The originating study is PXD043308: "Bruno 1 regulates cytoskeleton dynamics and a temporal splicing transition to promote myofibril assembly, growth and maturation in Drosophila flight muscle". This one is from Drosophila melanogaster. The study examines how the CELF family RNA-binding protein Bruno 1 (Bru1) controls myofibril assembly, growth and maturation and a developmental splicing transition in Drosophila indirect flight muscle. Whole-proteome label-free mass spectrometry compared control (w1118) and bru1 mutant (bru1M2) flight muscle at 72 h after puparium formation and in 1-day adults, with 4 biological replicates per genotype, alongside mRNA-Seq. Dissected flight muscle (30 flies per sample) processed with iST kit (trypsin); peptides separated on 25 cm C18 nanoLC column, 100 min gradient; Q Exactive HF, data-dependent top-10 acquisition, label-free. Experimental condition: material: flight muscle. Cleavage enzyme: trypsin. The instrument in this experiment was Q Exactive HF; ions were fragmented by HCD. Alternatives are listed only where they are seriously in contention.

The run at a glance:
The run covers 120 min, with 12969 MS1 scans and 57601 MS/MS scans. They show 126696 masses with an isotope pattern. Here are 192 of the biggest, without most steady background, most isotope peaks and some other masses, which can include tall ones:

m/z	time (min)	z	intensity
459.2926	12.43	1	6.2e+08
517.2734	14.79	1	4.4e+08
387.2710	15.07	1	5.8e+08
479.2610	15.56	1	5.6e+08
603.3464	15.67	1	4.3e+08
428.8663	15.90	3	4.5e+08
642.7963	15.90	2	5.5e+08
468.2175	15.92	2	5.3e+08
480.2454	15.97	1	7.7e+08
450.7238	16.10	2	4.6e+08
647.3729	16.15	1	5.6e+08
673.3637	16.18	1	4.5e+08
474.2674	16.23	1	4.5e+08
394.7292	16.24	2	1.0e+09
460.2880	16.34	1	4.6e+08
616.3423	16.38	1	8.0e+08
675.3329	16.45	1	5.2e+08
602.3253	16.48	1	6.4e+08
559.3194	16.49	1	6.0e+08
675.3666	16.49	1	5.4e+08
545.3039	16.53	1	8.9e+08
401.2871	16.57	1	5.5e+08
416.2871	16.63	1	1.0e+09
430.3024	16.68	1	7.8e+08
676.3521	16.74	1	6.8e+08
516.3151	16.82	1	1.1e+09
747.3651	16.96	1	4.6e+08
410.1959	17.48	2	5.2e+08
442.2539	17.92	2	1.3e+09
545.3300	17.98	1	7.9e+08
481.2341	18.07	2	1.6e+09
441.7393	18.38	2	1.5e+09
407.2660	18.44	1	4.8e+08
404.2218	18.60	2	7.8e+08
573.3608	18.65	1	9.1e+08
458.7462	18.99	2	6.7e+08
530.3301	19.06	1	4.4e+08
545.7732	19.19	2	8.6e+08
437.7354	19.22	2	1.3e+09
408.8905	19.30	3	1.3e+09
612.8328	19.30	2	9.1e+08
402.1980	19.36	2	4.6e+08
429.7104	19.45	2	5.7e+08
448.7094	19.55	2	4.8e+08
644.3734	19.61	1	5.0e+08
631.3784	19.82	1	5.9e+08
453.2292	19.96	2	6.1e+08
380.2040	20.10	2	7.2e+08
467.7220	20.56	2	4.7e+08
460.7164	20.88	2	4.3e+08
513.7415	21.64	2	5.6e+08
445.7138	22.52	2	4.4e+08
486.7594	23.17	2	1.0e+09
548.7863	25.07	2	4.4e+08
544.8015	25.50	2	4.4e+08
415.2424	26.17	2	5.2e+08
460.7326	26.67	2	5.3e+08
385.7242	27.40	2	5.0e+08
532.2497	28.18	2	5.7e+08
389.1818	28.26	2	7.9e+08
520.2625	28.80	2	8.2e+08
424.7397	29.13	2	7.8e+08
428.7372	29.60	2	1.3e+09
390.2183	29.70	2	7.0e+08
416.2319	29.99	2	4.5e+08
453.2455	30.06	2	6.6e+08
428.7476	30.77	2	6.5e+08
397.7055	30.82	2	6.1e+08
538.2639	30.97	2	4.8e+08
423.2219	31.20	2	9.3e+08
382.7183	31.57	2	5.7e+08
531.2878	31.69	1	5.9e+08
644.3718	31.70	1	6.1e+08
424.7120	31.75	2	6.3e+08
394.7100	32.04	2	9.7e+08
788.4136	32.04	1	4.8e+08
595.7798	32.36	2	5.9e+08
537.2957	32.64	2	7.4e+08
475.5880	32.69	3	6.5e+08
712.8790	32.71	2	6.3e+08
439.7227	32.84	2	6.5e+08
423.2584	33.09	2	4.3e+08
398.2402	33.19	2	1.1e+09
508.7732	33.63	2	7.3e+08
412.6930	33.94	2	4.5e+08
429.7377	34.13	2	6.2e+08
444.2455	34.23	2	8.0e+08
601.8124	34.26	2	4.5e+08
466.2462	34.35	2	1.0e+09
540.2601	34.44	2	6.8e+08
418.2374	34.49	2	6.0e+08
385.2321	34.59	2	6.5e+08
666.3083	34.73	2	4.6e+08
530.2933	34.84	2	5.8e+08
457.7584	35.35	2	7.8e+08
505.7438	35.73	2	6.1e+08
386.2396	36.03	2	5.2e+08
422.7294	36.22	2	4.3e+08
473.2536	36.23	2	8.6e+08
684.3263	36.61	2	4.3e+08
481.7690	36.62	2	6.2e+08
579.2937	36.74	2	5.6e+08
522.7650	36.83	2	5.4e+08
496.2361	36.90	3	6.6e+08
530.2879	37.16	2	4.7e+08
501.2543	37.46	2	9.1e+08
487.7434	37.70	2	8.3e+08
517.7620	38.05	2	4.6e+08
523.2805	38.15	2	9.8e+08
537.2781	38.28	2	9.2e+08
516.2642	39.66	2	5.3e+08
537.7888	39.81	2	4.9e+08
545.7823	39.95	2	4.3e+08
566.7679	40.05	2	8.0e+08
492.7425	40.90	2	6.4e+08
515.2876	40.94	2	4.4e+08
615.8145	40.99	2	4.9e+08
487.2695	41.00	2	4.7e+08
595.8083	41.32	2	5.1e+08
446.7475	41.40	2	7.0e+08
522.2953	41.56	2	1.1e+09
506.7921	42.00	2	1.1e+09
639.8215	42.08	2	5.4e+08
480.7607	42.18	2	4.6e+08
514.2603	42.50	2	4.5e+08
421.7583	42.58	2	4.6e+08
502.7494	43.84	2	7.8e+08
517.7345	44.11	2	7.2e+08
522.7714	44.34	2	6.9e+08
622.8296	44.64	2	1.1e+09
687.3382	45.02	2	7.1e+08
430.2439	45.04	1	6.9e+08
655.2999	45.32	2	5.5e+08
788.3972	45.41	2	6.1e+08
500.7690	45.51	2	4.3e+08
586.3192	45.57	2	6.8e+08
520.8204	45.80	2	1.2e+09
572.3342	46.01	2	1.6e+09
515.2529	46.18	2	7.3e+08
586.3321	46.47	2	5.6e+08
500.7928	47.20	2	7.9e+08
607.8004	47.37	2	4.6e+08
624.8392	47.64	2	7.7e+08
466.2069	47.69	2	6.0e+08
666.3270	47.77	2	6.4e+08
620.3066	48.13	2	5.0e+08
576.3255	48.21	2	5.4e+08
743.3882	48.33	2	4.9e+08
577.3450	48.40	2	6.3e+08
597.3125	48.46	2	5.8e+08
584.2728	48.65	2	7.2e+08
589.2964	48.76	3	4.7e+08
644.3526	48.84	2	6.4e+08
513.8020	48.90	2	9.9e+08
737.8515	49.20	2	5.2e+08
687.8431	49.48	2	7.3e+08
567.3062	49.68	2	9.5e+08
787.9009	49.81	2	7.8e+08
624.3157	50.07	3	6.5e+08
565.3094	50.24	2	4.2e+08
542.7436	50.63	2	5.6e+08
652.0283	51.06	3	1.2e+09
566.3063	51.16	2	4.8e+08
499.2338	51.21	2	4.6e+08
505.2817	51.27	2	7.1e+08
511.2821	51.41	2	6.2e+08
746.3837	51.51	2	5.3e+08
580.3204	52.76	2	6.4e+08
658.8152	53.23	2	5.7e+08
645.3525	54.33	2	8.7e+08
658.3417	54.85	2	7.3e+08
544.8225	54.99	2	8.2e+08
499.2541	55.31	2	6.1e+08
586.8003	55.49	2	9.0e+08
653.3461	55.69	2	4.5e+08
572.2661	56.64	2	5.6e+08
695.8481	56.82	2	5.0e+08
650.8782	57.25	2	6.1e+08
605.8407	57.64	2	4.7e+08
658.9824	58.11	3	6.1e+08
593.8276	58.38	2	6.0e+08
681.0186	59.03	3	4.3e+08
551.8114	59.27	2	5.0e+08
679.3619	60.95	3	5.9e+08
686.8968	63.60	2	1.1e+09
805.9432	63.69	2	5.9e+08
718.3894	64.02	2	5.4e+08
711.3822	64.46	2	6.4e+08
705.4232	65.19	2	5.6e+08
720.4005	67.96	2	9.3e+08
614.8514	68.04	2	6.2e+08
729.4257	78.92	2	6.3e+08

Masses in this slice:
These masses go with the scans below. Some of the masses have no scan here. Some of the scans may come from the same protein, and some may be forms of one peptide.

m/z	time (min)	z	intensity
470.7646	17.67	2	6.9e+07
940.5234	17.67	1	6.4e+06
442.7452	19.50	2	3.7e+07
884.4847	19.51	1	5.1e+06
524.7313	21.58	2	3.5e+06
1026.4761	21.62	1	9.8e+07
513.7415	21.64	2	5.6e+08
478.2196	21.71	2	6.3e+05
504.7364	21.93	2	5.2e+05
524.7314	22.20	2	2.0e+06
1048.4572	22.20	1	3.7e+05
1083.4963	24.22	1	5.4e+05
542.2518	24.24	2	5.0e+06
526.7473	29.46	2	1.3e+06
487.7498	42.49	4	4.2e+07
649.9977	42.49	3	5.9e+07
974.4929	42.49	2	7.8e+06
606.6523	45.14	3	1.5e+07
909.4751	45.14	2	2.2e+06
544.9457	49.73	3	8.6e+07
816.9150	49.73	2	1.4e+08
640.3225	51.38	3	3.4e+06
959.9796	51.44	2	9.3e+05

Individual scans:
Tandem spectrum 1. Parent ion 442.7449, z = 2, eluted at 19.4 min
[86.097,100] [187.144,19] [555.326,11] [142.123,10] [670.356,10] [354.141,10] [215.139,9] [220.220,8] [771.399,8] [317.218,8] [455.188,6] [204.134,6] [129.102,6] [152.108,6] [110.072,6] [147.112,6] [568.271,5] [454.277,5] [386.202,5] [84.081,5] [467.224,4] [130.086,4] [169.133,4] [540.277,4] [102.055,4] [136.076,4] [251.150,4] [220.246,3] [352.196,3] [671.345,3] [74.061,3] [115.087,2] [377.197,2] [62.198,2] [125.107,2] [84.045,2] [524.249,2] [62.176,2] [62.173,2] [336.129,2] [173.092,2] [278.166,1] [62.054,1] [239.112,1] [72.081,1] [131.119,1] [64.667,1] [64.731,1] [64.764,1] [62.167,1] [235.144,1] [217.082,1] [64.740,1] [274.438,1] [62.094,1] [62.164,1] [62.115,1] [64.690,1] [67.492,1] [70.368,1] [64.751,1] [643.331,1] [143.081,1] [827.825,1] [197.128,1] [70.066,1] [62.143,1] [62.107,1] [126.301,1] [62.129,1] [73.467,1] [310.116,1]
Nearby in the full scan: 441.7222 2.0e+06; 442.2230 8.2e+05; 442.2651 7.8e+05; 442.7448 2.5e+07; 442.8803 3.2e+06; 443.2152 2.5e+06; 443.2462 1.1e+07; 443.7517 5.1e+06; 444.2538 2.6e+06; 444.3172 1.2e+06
Candidate: LTN[Deamidated]THLGK, very high, 99%
Source protein: Myosin heavy chain, muscle (Mhc, P05661)
Peaks accounted for: 74.061 (immonium T), 84.081 (immonium K-NH3), 86.097 (immonium L/I), 110.072 (immonium H), 129.102 (y1-H2O), 130.086 (y1-NH3), 147.112 (y1), 187.144 (a2), 197.128 (b2-H2O), 204.134 (y2), 215.139 (b2), 217.082 (internal TN[Deamidated]), 239.112 (internal TH), 251.150 (internal HL), 278.166 (y5^2), 317.218 (y3), 336.129 (internal N[Deamidated]TH-H2O), 352.196 (internal THL), 354.141 (internal N[Deamidated]TH), 377.197 (y7-H2O^2), 386.202 (y7^2), 454.277 (y4), 455.188 (internal TN[Deamidated]TH), 467.224 (internal N[Deamidated]THL), 540.277 (a5), 555.326 (y5), 568.271 (b5), 670.356 (y6), 771.399 (y7)

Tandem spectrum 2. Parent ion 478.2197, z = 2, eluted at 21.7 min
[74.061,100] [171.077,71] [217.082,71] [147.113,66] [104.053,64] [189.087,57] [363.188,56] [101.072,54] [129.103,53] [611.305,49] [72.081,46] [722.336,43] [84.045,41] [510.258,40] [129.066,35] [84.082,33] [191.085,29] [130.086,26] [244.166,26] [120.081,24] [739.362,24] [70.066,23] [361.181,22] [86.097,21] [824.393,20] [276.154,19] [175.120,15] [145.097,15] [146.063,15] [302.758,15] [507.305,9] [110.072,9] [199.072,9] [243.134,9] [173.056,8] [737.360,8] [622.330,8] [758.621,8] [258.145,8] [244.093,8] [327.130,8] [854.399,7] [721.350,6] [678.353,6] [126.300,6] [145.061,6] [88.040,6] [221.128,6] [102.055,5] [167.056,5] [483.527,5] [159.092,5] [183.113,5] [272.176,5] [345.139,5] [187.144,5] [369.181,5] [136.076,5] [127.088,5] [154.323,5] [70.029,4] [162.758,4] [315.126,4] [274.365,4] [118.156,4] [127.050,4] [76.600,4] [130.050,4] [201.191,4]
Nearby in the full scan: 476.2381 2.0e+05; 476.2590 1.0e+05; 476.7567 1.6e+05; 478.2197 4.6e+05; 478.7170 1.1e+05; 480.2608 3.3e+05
Candidate: TDQTFSEK, very high, 99%
Source protein: Myosin heavy chain, muscle (Mhc, P05661)
Peaks accounted for: 74.061 (a1), 84.045 (immonium E-H2O), 84.082 (immonium K-NH3), 88.040 (immonium D), 101.072 (immonium Q), 102.055 (immonium E), 120.081 (immonium F), 129.103 (y1-H2O), 130.086 (y1-NH3), 147.113 (y1), 189.087 (a2), 199.072 (b2-H2O), 217.082 (b2), 244.093 (internal DQ), 258.145 (y2-H2O), 276.154 (y2), 327.130 (b3-H2O), 345.139 (b3), 361.181 (y6-H2O^2), 363.188 (y3), 510.258 (y4), 611.305 (y5), 721.350 (y6-H2O), 722.336 (y6-NH3), 739.362 (y6)

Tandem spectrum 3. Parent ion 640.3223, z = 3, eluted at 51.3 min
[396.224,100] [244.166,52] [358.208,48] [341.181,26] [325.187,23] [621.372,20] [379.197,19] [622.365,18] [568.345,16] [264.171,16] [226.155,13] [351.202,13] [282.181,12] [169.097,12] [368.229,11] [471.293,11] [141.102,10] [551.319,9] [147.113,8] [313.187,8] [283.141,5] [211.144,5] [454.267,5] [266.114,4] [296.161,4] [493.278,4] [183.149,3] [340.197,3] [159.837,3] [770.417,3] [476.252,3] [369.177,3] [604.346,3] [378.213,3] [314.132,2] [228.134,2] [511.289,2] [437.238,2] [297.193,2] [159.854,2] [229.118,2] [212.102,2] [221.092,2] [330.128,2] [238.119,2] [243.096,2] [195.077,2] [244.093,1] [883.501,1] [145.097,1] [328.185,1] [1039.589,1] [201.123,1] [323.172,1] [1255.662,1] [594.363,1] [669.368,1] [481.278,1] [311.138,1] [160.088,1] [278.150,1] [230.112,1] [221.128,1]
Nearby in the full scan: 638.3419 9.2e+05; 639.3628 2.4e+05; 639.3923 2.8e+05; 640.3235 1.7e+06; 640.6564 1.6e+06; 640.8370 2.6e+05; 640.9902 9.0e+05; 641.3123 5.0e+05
Candidate: ATDQTFSEK[Formyl]LTNTHLGK, low, 40%
Source protein: Myosin heavy chain, muscle (Mhc, P05661), if the peptide is right
Peaks accounted for: 145.097 (a2), 147.113 (y1), 511.289 (y9-H2O^2), 669.368 (y6), 770.417 (y7), 883.501 (y8), 1039.589 (y9), 1255.662 (y11)

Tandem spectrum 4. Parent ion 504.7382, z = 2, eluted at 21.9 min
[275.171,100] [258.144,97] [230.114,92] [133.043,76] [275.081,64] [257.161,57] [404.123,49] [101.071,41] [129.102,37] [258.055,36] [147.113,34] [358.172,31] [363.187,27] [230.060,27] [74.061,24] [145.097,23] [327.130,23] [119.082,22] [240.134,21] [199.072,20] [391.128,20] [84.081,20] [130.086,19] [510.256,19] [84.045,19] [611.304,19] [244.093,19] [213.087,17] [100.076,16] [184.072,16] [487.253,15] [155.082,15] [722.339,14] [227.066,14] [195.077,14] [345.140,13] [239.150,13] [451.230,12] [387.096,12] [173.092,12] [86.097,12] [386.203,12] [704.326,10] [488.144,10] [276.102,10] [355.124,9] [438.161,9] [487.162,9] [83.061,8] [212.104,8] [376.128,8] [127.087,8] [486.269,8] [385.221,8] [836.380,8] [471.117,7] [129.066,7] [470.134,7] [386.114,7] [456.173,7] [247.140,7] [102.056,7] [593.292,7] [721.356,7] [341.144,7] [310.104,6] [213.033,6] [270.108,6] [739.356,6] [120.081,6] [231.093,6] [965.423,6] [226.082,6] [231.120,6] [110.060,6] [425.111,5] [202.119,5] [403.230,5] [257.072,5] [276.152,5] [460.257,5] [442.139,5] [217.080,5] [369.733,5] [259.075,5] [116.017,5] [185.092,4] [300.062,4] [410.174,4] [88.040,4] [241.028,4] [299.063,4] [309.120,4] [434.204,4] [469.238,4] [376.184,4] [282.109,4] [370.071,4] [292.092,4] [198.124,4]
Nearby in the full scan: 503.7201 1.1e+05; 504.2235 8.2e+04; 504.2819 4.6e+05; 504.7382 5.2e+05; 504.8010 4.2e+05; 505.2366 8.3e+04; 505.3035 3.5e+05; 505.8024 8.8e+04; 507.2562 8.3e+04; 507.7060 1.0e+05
Relative to scan 2, this peptide measures about 53.04 Da heavier. Recurring here: that scan's y1, y2, y3, y4, y5 and y6.
Candidate: ATD[Dehydrated]QTFSEK, high, 90%
Source protein: Myosin heavy chain, muscle (Mhc, P05661)
Peaks accounted for: 74.061 (immonium T), 84.045 (immonium E-H2O), 84.081 (immonium K-NH3), 101.071 (immonium Q), 102.056 (immonium E), 120.081 (immonium F), 129.102 (y1-H2O), 130.086 (y1-NH3), 145.097 (a2), 147.113 (y1), 155.082 (b2-H2O), 173.092 (b2), 258.144 (y2-H2O), 270.108 (b3), 276.152 (y2), 309.120 (internal TD[Dehydrated]Q-H2O), 327.130 (internal TD[Dehydrated]Q), 363.187 (y3), 510.256 (y4), 593.292 (y5-H2O), 611.304 (y5), 721.356 (y6-H2O), 722.339 (y6-NH3), 739.356 (y6), 836.380 (y7)

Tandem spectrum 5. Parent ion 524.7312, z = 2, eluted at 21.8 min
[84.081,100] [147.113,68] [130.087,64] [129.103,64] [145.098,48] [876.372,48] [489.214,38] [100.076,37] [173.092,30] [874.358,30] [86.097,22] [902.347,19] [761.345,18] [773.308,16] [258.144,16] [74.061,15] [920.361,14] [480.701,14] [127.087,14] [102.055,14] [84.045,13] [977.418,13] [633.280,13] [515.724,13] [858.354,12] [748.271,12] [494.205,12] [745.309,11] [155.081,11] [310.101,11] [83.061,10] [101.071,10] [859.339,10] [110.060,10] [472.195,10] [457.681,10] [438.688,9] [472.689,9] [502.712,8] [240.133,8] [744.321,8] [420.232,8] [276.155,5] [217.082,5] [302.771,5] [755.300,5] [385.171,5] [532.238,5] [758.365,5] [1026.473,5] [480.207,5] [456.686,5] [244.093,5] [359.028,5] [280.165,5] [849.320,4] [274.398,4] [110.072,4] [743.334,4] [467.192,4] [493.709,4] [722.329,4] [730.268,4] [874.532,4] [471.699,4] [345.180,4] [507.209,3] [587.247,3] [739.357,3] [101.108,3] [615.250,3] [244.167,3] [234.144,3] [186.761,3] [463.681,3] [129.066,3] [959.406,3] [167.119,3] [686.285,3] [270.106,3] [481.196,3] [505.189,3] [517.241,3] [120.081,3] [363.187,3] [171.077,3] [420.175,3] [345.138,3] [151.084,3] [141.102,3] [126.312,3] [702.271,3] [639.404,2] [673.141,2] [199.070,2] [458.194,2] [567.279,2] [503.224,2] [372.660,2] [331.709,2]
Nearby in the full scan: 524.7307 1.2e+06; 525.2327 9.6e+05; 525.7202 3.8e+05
Against scan 4, this peptide measures about 39.99 Da heavier. The peaks in common include scan 4's b2, y1, y2, y3 and y6. Moved by the same mass: scan 4's b3 to 310.101, y7 to 876.372.
Candidate: ATDQTFSEK plus a sodium ion in place of a proton (+21.982 Da), site not determined, high, 90%
Source protein: Myosin heavy chain, muscle (Mhc, P05661)
Peaks accounted for: 74.061 (immonium T), 84.045 (immonium E-H2O), 84.081 (immonium K-NH3), 101.071 (immonium Q), 101.108 (immonium K), 102.055 (immonium E), 120.081 (immonium F), 129.103 (y1-H2O), 130.087 (y1-NH3), 145.098 (a2), 147.113 (y1), 155.081 (b2-H2O), 173.092 (b2), 199.070 (internal SE-H2O), 217.082 (internal SE), 258.144 (y2-H2O), 276.155 (y2), 310.101 (b3), 345.180 (y3-H2O), 363.187 (y3), 438.688 (y7^2), 480.207 (y8-H2O^2), 480.701 (y8-NH3^2), 489.214 (y8^2), 515.724 (precursor-H2O^2), 722.329 (y6-NH3), 739.357 (y6), 745.309 (a7), 755.300 (b7-H2O), 773.308 (b7), 858.354 (y7-H2O), 859.339 (y7-NH3), 874.358 (a8), 876.372 (y7), 902.347 (b8), 959.406 (y8-H2O), 977.418 (y8)

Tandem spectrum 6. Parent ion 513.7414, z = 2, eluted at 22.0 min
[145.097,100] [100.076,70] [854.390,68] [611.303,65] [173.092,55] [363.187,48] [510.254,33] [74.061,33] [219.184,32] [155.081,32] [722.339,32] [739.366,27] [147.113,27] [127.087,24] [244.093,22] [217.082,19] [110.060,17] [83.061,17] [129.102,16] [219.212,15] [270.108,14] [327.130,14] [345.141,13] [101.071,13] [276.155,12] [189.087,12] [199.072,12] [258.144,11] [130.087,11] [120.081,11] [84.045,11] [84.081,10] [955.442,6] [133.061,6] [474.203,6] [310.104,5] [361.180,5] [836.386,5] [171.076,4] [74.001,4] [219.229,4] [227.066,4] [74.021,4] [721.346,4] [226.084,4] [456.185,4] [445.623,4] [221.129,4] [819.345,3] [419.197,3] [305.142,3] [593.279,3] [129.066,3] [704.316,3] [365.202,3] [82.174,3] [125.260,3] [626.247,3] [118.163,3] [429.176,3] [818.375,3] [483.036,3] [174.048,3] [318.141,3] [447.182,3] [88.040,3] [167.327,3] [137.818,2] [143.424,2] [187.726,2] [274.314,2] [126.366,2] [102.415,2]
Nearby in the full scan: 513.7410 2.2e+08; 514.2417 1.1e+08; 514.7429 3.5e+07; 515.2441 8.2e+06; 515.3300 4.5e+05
Against scan 4, the neutral mass is about 18.01 Da heavier. Shared peaks include scan 4's b2, y1, y2, y3, y4, y5 and y6. Moved by the same mass: that scan's y7 to 854.390.
Candidate: ATDQTFSEK, very high, 99%
Source protein: Myosin heavy chain, muscle (Mhc, P05661)
Peaks accounted for: 74.061 (immonium T), 84.045 (immonium E-H2O), 84.081 (immonium K-NH3), 88.040 (immonium D), 101.071 (immonium Q), 120.081 (immonium F), 129.102 (y1-H2O), 130.087 (y1-NH3), 145.097 (a2), 147.113 (y1), 155.081 (b2-H2O), 173.092 (b2), 189.087 (internal TD-CO), 199.072 (internal TD-H2O), 217.082 (internal TD), 244.093 (internal DQ), 258.144 (y2-H2O), 270.108 (b3-H2O), 276.155 (y2), 327.130 (internal TDQ-H2O), 345.141 (internal TDQ), 361.180 (y6-H2O^2), 363.187 (y3), 510.254 (y4), 611.303 (y5), 721.346 (y6-H2O), 722.339 (y6-NH3), 739.366 (y6), 836.386 (y7-H2O), 854.390 (y7), 955.442 (y8)

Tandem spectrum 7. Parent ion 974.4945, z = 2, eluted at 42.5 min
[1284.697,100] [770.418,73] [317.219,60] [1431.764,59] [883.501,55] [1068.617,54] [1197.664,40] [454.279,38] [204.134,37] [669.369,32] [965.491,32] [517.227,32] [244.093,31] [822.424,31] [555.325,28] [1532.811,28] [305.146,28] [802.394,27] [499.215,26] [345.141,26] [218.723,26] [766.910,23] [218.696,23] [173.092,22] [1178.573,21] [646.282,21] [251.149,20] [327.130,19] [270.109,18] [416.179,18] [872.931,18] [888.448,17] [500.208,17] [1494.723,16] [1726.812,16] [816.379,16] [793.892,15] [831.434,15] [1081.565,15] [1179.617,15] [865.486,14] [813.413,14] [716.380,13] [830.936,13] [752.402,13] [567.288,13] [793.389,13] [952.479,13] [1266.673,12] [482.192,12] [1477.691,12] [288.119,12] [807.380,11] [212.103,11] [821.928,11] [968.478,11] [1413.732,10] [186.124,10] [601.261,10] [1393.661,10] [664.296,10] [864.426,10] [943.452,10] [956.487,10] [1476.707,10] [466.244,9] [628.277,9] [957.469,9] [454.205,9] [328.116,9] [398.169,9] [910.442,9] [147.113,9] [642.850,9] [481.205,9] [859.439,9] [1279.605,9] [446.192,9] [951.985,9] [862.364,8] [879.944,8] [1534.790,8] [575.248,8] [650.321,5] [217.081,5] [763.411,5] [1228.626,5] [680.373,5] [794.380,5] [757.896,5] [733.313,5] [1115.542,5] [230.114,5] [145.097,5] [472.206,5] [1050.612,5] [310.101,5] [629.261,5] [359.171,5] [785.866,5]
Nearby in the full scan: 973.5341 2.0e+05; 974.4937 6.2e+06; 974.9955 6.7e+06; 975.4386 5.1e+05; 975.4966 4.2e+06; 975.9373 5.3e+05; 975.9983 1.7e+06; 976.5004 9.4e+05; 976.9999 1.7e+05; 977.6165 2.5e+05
Compared with scan 6, the neutral mass is about 921.51 Da heavier. Shared peaks include scan 6's b2 and y1. Moved by the same mass: scan 6's y2 to 1197.664 (y10 here), y3 to 1284.697 (y11 here), y4 to 1431.764 (y12 here), y5 to 1532.811 (y13 here).
Candidate: ATDQTFSEK[Carbamidomethyl]LTNTHLGK, high, 90%
Source protein: Myosin heavy chain, muscle (Mhc, P05661)
Peaks accounted for: 145.097 (a2), 147.113 (y1), 173.092 (b2), 186.124 (y2-H2O), 204.134 (y2), 212.103 (internal QT-H2O), 217.081 (internal TD), 230.114 (internal QT), 244.093 (internal DQ), 251.149 (internal HL), 270.109 (b3-H2O), 288.119 (b3), 317.219 (y3), 327.130 (internal TDQ-H2O), 345.141 (internal TDQ), 398.169 (b4-H2O), 416.179 (b4), 446.192 (internal TDQT), 454.205 (internal TNTH), 454.279 (y4), 466.244 (internal NTHL), 499.215 (b5-H2O), 517.227 (b5), 555.325 (y5), 642.850 (y11^2), 646.282 (b6-H2O), 664.296 (b6), 669.369 (y6), 716.380 (y12^2), 733.313 (b7-H2O), 752.402 (y7-H2O), 757.896 (y13-H2O^2), 766.910 (y13^2), 770.418 (y7), 807.380 (b14-H2O^2), 816.379 (b14^2), 821.928 (y14-H2O^2), 822.424 (y14-NH3^2), 830.936 (y14^2), 831.434 (y14^2 13C), 862.364 (b8-H2O), 864.426 (b15-NH3^2), 865.486 (y8-H2O), 872.931 (b15^2), 879.944 (y15-NH3^2), 883.501 (y8), 888.448 (y15^2), 965.491 (precursor-H2O^2), 1050.612 (y9-H2O), 1068.617 (y9), 1178.573 (b10), 1197.664 (y10), 1266.673 (y11-H2O), 1279.605 (b11), 1284.697 (y11), 1393.661 (b12), 1431.764 (y12), 1476.707 (b13-H2O), 1477.691 (b13-NH3), 1494.723 (b13), 1532.811 (y13)

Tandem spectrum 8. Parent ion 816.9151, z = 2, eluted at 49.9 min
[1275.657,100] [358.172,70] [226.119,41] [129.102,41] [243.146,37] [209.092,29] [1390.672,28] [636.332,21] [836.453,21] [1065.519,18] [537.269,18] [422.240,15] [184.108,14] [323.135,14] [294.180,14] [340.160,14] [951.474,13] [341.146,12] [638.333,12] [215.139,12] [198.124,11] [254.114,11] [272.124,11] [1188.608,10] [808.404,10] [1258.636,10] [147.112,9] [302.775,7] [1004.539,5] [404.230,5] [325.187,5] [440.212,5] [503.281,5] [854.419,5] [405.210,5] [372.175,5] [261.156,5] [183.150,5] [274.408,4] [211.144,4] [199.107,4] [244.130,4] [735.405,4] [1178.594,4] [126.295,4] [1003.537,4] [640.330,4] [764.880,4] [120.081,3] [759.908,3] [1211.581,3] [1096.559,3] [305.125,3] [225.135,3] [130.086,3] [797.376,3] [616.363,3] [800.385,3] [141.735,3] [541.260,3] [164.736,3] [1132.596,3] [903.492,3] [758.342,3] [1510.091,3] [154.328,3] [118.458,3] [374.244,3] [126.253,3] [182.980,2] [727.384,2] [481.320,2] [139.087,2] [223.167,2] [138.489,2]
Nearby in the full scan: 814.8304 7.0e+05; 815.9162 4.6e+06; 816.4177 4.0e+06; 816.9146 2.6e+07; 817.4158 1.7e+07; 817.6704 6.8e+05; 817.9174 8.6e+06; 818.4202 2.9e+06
Candidate: NKDPLNDTVVDQFK, very high, 99%
Source protein: Myosin heavy chain, muscle (Mhc, P05661)
Peaks accounted for: 120.081 (immonium F), 129.102 (y1-H2O), 130.086 (y1-NH3), 147.112 (y1), 183.150 (internal PL-CO), 211.144 (internal PL), 225.135 (b2-H2O), 226.119 (b2-NH3), 243.146 (b2), 244.130 (internal KD), 294.180 (y2), 325.187 (internal PLN), 340.160 (b3-H2O), 341.146 (b3-NH3), 358.172 (b3), 404.230 (y3-H2O), 405.210 (y3-NH3), 422.240 (y3), 440.212 (internal DPLN), 537.269 (y4), 541.260 (internal PLNDT), 636.332 (y5), 638.333 (y11^2), 640.330 (internal PLNDTV), 735.405 (y6), 797.376 (b7), 808.404 (precursor-NH3^2), 836.453 (y7), 951.474 (y8), 1065.519 (y9), 1096.559 (b10), 1178.594 (y10), 1211.581 (b11), 1258.636 (y11-NH3), 1275.657 (y11), 1390.672 (y12)
Probable second peptide in the scan: LEEAGGATSAQIELNK, charge 2, m/z 815.92; its peaks: 261.156 (y2), 372.175 (b3), 503.281 (y4), 616.363 (y5), 1003.537 (y9)

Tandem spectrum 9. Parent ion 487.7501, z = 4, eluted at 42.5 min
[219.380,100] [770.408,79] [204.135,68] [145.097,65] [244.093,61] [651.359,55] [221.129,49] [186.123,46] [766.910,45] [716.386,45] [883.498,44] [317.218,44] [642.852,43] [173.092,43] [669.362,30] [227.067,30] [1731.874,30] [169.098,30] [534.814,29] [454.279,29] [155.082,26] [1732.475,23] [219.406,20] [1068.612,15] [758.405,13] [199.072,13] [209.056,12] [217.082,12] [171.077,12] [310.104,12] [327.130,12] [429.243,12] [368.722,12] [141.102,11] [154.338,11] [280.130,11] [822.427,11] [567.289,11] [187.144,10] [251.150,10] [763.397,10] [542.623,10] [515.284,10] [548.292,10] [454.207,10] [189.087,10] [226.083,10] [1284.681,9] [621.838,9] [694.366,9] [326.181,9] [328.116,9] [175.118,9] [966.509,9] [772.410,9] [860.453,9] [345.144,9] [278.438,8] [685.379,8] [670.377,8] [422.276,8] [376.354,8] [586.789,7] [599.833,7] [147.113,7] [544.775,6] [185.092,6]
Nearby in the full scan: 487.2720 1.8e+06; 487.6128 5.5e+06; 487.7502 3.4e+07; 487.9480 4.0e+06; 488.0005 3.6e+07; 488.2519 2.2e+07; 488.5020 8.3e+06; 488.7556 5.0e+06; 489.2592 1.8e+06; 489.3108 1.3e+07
The same neutral mass as scan 7, at another charge and at about the same time. Recurring here: scan 7's y6, y7, y8, y9, y11, y11^2, y12^2 and y13^2.
Candidate: ATDQTFSEK[Carbamidomethyl]LTNTHLGK, high, 90%
Source protein: Myosin heavy chain, muscle (Mhc, P05661)
Peaks accounted for: 145.097 (a2), 147.113 (y1), 155.082 (b2-H2O), 173.092 (b2), 186.123 (y2-H2O), 189.087 (internal TD-CO), 199.072 (internal TD-H2O), 204.135 (y2), 217.082 (internal TD), 244.093 (internal DQ), 251.150 (internal HL), 317.218 (y3), 326.181 (y6-H2O^2), 454.207 (internal TNTH), 454.279 (y4), 515.284 (internal SEK[Carbamidomethyl]L), 534.814 (y9^2), 642.852 (y11^2), 651.359 (y6-H2O), 669.362 (y6), 716.386 (y12^2), 758.405 (y13-NH3^2), 766.910 (y13^2), 770.408 (y7), 822.427 (y14-NH3^2), 883.498 (y8), 1068.612 (y9), 1284.681 (y11)

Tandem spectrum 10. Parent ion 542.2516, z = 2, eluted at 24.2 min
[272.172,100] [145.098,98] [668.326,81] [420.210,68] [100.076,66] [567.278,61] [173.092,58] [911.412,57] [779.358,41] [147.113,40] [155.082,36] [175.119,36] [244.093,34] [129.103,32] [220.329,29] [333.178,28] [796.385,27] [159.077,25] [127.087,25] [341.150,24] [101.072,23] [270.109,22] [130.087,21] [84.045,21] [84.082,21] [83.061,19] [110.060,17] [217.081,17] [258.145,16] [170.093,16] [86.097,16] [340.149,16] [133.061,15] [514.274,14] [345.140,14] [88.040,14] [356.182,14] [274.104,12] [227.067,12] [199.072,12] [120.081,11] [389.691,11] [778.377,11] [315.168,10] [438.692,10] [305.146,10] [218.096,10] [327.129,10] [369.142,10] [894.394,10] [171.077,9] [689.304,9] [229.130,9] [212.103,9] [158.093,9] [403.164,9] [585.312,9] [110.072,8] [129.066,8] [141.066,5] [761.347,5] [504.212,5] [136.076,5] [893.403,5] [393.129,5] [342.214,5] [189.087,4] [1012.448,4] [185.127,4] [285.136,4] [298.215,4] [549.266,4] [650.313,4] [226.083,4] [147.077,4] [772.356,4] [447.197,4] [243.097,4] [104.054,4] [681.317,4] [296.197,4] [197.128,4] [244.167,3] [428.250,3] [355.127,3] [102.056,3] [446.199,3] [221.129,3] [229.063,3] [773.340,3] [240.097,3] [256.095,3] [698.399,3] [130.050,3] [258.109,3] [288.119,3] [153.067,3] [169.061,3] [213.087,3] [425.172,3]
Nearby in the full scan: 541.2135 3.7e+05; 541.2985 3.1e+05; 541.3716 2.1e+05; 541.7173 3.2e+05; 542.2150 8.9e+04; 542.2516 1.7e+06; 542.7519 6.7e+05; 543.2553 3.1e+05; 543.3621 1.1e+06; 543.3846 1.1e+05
Compared with scan 6, this peptide measures about 57.02 Da heavier. Recurring here: that scan's b2 and y1. Moved by the same mass: scan 6's y2 to 333.178, y3 to 420.210, y4 to 567.278, y5 to 668.326, y6 to 796.385.
Candidate: ATDQTFSE[Carbamidomethyl]K, high, 90%
Source protein: Myosin heavy chain, muscle (Mhc, P05661)
Peaks accounted for: 84.045 (immonium Q-NH3), 84.082 (immonium K-NH3), 88.040 (immonium D), 101.072 (immonium Q), 120.081 (immonium F), 129.103 (y1-H2O), 130.087 (y1-NH3), 145.098 (a2), 147.113 (y1), 155.082 (b2-H2O), 173.092 (b2), 189.087 (internal TD-CO), 199.072 (internal TD-H2O), 217.081 (internal TD), 244.093 (internal DQ), 256.095 (internal SE[Carbamidomethyl]-H2O), 270.109 (b3-H2O), 274.104 (internal SE[Carbamidomethyl]), 288.119 (b3), 315.168 (y2-H2O), 327.129 (internal TDQ-H2O), 333.178 (y2), 345.140 (internal TDQ), 389.691 (y6-H2O^2), 420.210 (y3), 549.266 (y4-H2O), 567.278 (y4), 650.313 (y5-H2O), 668.326 (y5), 778.377 (y6-H2O), 779.358 (y6-NH3), 796.385 (y6), 893.403 (y7-H2O), 894.394 (y7-NH3), 911.412 (y7)

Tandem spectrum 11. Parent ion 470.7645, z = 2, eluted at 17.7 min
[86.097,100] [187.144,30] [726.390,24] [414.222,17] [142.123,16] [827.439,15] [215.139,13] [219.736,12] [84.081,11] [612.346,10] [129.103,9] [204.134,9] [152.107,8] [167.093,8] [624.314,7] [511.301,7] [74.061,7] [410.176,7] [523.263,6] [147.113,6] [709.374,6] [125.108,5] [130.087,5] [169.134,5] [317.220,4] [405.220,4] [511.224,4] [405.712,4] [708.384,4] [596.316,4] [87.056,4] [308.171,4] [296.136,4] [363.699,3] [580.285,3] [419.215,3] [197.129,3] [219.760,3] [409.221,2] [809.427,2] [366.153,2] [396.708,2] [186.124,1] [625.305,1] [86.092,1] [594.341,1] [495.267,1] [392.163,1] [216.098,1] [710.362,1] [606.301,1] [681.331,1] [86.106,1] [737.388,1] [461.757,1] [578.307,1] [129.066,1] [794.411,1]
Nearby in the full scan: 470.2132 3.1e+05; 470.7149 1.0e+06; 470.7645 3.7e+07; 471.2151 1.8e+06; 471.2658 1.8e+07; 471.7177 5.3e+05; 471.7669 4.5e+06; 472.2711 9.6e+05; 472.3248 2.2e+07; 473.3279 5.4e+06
Compared with scan 1, the neutral mass is about 56.04 Da heavier. Recurring here: that scan's b2, y1, y2 and y3. Shifted by that mass, divided by the ion's charge: scan 1's b5 to 624.314, y6 to 726.390, y7 to 827.439, y7^2 to 414.222.
Candidate: LTNTH[Carbamidomethyl]LGK, high, 90%
Source protein: Myosin heavy chain, muscle (Mhc, P05661)
Peaks accounted for: 74.061 (immonium T), 84.081 (immonium K-NH3), 86.097 (immonium L/I), 87.056 (immonium N), 129.103 (y1-H2O), 130.087 (y1-NH3), 147.113 (y1), 186.124 (y2-H2O), 187.144 (a2), 197.129 (b2-H2O), 204.134 (y2), 215.139 (b2), 216.098 (internal TN), 296.136 (internal TH[Carbamidomethyl]), 308.171 (internal H[Carbamidomethyl]L), 317.220 (y3), 363.699 (y6^2), 405.220 (y7-H2O^2), 405.712 (y7-NH3^2), 409.221 (internal TH[Carbamidomethyl]L), 410.176 (internal NTH[Carbamidomethyl]), 414.222 (y7^2), 461.757 (precursor-H2O^2), 511.224 (internal TNTH[Carbamidomethyl]), 511.301 (y4), 523.263 (internal NTH[Carbamidomethyl]L), 594.341 (y5-H2O), 596.316 (a5), 606.301 (b5-H2O), 612.346 (y5), 624.314 (b5), 708.384 (y6-H2O), 709.374 (y6-NH3), 726.390 (y6), 737.388 (b6), 794.411 (b7), 809.427 (y7-H2O), 827.439 (y7)

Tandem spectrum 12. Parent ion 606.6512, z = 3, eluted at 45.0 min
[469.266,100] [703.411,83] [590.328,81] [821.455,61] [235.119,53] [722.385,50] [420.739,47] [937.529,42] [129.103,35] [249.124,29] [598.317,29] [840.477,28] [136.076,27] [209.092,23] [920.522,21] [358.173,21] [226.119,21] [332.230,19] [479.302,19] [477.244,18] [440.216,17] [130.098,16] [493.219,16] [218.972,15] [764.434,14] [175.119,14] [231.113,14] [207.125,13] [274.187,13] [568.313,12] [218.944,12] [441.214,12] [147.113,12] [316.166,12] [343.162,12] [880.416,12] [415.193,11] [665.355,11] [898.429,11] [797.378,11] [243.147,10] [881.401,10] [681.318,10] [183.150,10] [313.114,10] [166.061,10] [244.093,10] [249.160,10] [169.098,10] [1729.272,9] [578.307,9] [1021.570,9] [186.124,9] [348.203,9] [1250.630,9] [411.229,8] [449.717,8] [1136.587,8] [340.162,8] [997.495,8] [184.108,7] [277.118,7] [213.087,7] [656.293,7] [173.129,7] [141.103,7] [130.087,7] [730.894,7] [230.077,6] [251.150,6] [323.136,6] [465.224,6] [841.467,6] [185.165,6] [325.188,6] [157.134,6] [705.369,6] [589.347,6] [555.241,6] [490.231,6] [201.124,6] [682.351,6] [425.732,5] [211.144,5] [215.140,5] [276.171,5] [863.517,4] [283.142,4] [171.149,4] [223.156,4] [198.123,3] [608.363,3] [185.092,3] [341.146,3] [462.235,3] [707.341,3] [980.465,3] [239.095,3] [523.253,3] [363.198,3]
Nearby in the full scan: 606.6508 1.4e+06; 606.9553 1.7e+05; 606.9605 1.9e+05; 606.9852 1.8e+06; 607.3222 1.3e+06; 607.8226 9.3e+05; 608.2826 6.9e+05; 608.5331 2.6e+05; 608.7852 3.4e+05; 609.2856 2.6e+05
Against scan 8, the neutral mass is about 185.12 Da heavier. Shared peaks include that scan's b2, b3, b7 and y1. Moved by the same mass: that scan's y2 to 479.302 (y3 here), y4 to 722.385 (y5 here), y5 to 821.455 (y6 here), y6 to 920.522 (y7 here), y7 to 1021.570 (y8 here).
Candidate: NKDPLNDTVVDQFK[Carbamidomethyl]K, high, 90%
Source protein: Myosin heavy chain, muscle (Mhc, P05661)
Peaks accounted for: 129.103 (y1-H2O), 130.087 (y1-NH3), 147.113 (y1), 226.119 (b2-NH3), 243.147 (b2), 325.188 (internal PLN), 332.230 (y2), 340.162 (b3-H2O), 341.146 (b3-NH3), 343.162 (internal LND), 358.173 (b3), 411.229 (y6^2), 440.216 (internal DPLN), 449.717 (b8^2), 479.302 (y3), 490.231 (internal VDQF), 568.313 (b5), 589.347 (y4-H2O), 590.328 (y4-NH3), 682.351 (b6), 722.385 (y5), 730.894 (y12^2), 797.378 (b7), 821.455 (y6), 880.416 (b8-H2O), 881.401 (b8-NH3), 898.429 (b8), 920.522 (y7), 980.465 (b9-NH3), 997.495 (b9), 1021.570 (y8), 1136.587 (y9), 1250.630 (y10)

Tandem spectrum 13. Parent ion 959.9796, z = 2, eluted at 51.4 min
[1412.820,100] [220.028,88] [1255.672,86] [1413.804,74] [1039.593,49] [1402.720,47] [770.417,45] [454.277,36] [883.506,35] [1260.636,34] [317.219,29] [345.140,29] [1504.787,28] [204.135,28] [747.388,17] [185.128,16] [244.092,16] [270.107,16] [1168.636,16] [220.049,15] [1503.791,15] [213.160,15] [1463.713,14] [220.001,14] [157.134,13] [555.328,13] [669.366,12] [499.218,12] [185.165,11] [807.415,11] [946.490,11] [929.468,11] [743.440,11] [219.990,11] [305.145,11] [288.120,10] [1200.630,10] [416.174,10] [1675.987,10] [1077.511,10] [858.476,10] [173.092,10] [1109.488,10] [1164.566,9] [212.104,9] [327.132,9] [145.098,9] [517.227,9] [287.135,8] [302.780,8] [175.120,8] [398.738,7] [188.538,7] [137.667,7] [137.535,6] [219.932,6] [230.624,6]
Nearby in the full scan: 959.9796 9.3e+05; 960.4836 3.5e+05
Compared with scan 9, this peptide measures about 29.03 Da lighter. Shared peaks include scan 9's b2, y2, y3, y4, y6, y7 and y8. Shifted by that mass: that scan's y9 to 1039.593, y11 to 1255.672.
Candidate: ATDQTFSEK[Formyl]LTNTHLGK, high, 90%
Source protein: Myosin heavy chain, muscle (Mhc, P05661)
Peaks accounted for: 145.098 (a2), 173.092 (b2), 204.135 (y2), 244.092 (internal DQ), 270.107 (b3-H2O), 288.120 (b3), 317.219 (y3), 327.132 (internal TDQ-H2O), 345.140 (internal TDQ), 416.174 (b4), 454.277 (y4), 499.218 (b5-H2O), 517.227 (b5), 555.328 (y5), 669.366 (y6), 770.417 (y7), 807.415 (y14-H2O^2), 883.506 (y8), 1039.593 (y9), 1168.636 (y10), 1255.672 (y11), 1402.720 (y12), 1503.791 (y13)

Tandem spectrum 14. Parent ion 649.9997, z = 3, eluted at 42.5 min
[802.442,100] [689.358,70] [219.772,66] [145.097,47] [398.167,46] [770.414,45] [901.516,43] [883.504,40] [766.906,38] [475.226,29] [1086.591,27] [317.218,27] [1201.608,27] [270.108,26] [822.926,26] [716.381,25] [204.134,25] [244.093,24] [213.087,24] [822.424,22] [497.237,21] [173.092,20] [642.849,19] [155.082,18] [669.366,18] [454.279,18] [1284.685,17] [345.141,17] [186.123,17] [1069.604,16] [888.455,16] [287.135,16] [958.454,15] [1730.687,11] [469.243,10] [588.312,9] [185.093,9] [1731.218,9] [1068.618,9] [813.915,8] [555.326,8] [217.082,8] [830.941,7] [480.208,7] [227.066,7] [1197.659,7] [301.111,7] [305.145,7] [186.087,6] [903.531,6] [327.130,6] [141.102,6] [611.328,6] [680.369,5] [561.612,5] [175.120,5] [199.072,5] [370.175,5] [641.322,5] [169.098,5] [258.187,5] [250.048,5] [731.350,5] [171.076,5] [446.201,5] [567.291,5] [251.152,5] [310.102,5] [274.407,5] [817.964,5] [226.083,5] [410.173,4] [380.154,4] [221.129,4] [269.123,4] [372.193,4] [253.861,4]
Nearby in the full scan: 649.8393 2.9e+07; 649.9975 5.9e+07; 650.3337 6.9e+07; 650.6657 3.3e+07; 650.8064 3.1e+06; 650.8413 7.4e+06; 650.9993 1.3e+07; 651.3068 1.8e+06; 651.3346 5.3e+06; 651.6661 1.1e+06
Same neutral mass as scan 7, in a different charge state and at about the same time. The peaks in common include scan 7's y9, y10, y11, y11^2, y12^2, y13^2, y14^2 and y15^2.
Candidate: ATDQTFSEK[Carbamidomethyl]LTNTHLGK, high, 90%
Source protein: Myosin heavy chain, muscle (Mhc, P05661)
Peaks accounted for: 145.097 (a2), 155.082 (b2-H2O), 173.092 (b2), 186.123 (y2-H2O), 204.134 (y2), 270.108 (b3-H2O), 317.218 (y3), 327.130 (internal TDQ-H2O), 345.141 (internal TDQ), 398.167 (b4-H2O), 454.279 (y4), 555.326 (y5), 642.849 (y11^2), 669.366 (y6), 716.381 (y12^2), 766.906 (y13^2), 770.414 (y7), 822.424 (y14-NH3^2), 822.926 (y14-NH3^2 13C), 830.941 (y14^2), 883.504 (y8), 888.455 (y15^2), 1068.618 (y9), 1197.659 (y10), 1284.685 (y11)

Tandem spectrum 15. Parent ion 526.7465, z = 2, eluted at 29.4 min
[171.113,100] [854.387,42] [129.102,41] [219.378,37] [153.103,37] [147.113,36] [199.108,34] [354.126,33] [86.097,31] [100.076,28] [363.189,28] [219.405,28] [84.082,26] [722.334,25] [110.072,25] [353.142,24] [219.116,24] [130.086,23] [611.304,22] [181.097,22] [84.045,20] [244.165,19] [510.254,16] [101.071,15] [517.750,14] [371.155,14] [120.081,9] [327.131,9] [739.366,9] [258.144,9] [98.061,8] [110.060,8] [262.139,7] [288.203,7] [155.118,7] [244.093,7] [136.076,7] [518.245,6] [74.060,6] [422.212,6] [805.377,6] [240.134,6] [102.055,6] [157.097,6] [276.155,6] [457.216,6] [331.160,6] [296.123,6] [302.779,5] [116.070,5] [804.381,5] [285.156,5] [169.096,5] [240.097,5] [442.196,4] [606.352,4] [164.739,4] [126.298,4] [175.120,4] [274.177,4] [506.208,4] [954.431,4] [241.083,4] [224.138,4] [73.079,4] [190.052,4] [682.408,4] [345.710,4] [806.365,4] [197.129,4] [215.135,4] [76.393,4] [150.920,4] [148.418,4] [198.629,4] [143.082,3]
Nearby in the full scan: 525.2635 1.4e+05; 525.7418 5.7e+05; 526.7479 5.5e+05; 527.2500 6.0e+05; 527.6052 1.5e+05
Against scan 6, this peptide measures about 26.01 Da heavier. Shared peaks include scan 6's y1, y2, y3, y4, y5, y6 and y7. Shifted by that mass: scan 6's b2 to 199.108.
Candidate: [Delta:H(2)C(2)]-ATDQTFSEK, high, 85%
Source protein: Myosin heavy chain, muscle (Mhc, P05661)
Peaks accounted for: 74.060 (immonium T), 84.045 (immonium E-H2O), 84.082 (immonium K-NH3), 98.061 (b1), 101.071 (immonium Q), 102.055 (immonium E), 120.081 (immonium F), 129.102 (y1-H2O), 130.086 (y1-NH3), 147.113 (y1), 171.113 (a2), 181.097 (b2-H2O), 199.108 (b2), 244.093 (internal DQ), 258.144 (y2-H2O), 276.155 (y2), 296.123 (b3-H2O), 363.189 (y3), 442.196 (b4), 510.254 (y4), 517.750 (precursor-H2O^2), 518.245 (precursor-NH3^2), 611.304 (y5), 722.334 (y6-NH3), 739.366 (y6), 854.387 (y7)

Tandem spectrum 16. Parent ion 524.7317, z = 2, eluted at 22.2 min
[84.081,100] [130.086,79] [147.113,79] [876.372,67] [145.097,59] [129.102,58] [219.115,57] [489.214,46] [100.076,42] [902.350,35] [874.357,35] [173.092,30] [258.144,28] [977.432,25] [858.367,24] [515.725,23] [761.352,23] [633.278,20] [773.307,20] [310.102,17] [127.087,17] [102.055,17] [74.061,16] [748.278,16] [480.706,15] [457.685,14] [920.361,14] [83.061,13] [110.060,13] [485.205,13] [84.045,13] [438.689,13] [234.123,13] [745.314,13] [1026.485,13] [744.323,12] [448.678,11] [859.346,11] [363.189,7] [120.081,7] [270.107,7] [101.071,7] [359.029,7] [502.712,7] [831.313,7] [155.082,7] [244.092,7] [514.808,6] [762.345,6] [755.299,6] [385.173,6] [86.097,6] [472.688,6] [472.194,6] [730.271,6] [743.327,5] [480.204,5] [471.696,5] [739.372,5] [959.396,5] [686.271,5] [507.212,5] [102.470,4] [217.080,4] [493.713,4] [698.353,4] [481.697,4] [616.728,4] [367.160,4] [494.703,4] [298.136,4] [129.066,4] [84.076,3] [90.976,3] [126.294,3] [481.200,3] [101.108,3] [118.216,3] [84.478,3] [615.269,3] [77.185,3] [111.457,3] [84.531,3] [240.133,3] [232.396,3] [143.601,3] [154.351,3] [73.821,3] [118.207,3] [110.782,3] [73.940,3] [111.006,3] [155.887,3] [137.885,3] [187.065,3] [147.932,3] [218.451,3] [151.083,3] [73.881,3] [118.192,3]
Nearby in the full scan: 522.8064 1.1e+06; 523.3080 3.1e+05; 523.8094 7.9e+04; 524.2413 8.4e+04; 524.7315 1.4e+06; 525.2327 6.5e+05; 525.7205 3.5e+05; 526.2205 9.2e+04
The same precursor as scan 5 and at about the same time. The peaks in common include scan 5's b8, y1, y3, y6, y7, y7^2, y8 and y8^2.
Candidate: ATDQTFSEK and a sodium ion in place of a proton (+21.982 Da), position not fixed by the fragments, high, 90%
Source protein: Myosin heavy chain, muscle (Mhc, P05661)
Peaks accounted for: 74.061 (immonium T), 84.045 (immonium E-H2O), 84.081 (immonium K-NH3), 101.071 (immonium Q), 101.108 (immonium K), 102.055 (immonium E), 120.081 (immonium F), 129.102 (y1-H2O), 130.086 (y1-NH3), 145.097 (a2), 147.113 (y1), 155.082 (b2-H2O), 173.092 (b2), 217.080 (internal SE), 258.144 (y2-H2O), 310.102 (b3), 363.189 (y3), 438.689 (y7^2), 480.204 (y8-H2O^2), 480.706 (y8-NH3^2), 489.214 (y8^2), 515.725 (precursor-H2O^2), 686.271 (b6), 739.372 (y6), 745.314 (a7), 755.299 (b7-H2O), 773.307 (b7), 858.367 (y7-H2O), 859.346 (y7-NH3), 874.357 (a8), 876.372 (y7), 902.350 (b8), 977.432 (y8)

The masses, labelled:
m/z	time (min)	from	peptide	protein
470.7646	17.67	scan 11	LTNTH[Carbamidomethyl]LGK	Mhc
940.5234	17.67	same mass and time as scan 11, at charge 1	LTNTH[Carbamidomethyl]LGK	Mhc
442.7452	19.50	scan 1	LTN[Deamidated]THLGK	Mhc
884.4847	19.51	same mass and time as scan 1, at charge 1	LTN[Deamidated]THLGK	Mhc
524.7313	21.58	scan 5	ATDQTFSEK + a sodium ion in place of a proton (+21.982 Da) (site open)	Mhc
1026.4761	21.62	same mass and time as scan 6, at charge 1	ATDQTFSEK	Mhc
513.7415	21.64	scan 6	ATDQTFSEK	Mhc
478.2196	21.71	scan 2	TDQTFSEK	Mhc
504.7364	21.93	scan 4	ATD[Dehydrated]QTFSEK	Mhc
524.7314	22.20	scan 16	ATDQTFSEK and a sodium ion in place of a proton (+21.982 Da), position not fixed by the fragments	Mhc
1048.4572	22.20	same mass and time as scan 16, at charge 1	ATDQTFSEK and a sodium ion in place of a proton (+21.982 Da), position not fixed by the fragments	Mhc
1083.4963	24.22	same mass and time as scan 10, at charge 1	ATDQTFSE[Carbamidomethyl]K	Mhc
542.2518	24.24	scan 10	ATDQTFSE[Carbamidomethyl]K	Mhc
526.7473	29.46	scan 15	[Delta:H(2)C(2)]-ATDQTFSEK	Mhc
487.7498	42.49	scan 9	ATDQTFSEK[Carbamidomethyl]LTNTHLGK	Mhc
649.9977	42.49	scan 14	ATDQTFSEK[Carbamidomethyl]LTNTHLGK	Mhc
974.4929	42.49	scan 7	ATDQTFSEK[Carbamidomethyl]LTNTHLGK	Mhc
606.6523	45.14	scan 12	NKDPLNDTVVDQFK[Carbamidomethyl]K	Mhc
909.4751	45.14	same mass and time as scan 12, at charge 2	NKDPLNDTVVDQFK[Carbamidomethyl]K	Mhc
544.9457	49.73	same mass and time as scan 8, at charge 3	NKDPLNDTVVDQFK	Mhc
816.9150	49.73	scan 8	NKDPLNDTVVDQFK	Mhc
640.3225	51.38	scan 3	ATDQTFSEK[Formyl]LTNTHLGK (only a guess)	Mhc, if the peptide is right
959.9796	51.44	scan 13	ATDQTFSEK[Formyl]LTNTHLGK	Mhc

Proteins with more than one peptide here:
- Scans 1, 2, 4, 5, 6, 7, 8, 9, 10, 11, 12, 13, 14, 15 and 16: 6 peptides of Myosin heavy chain, muscle (Mhc, P05661). These scans cover residues 542-558 and 597-611 of its 1962 residues. Scan 3 may belong here too.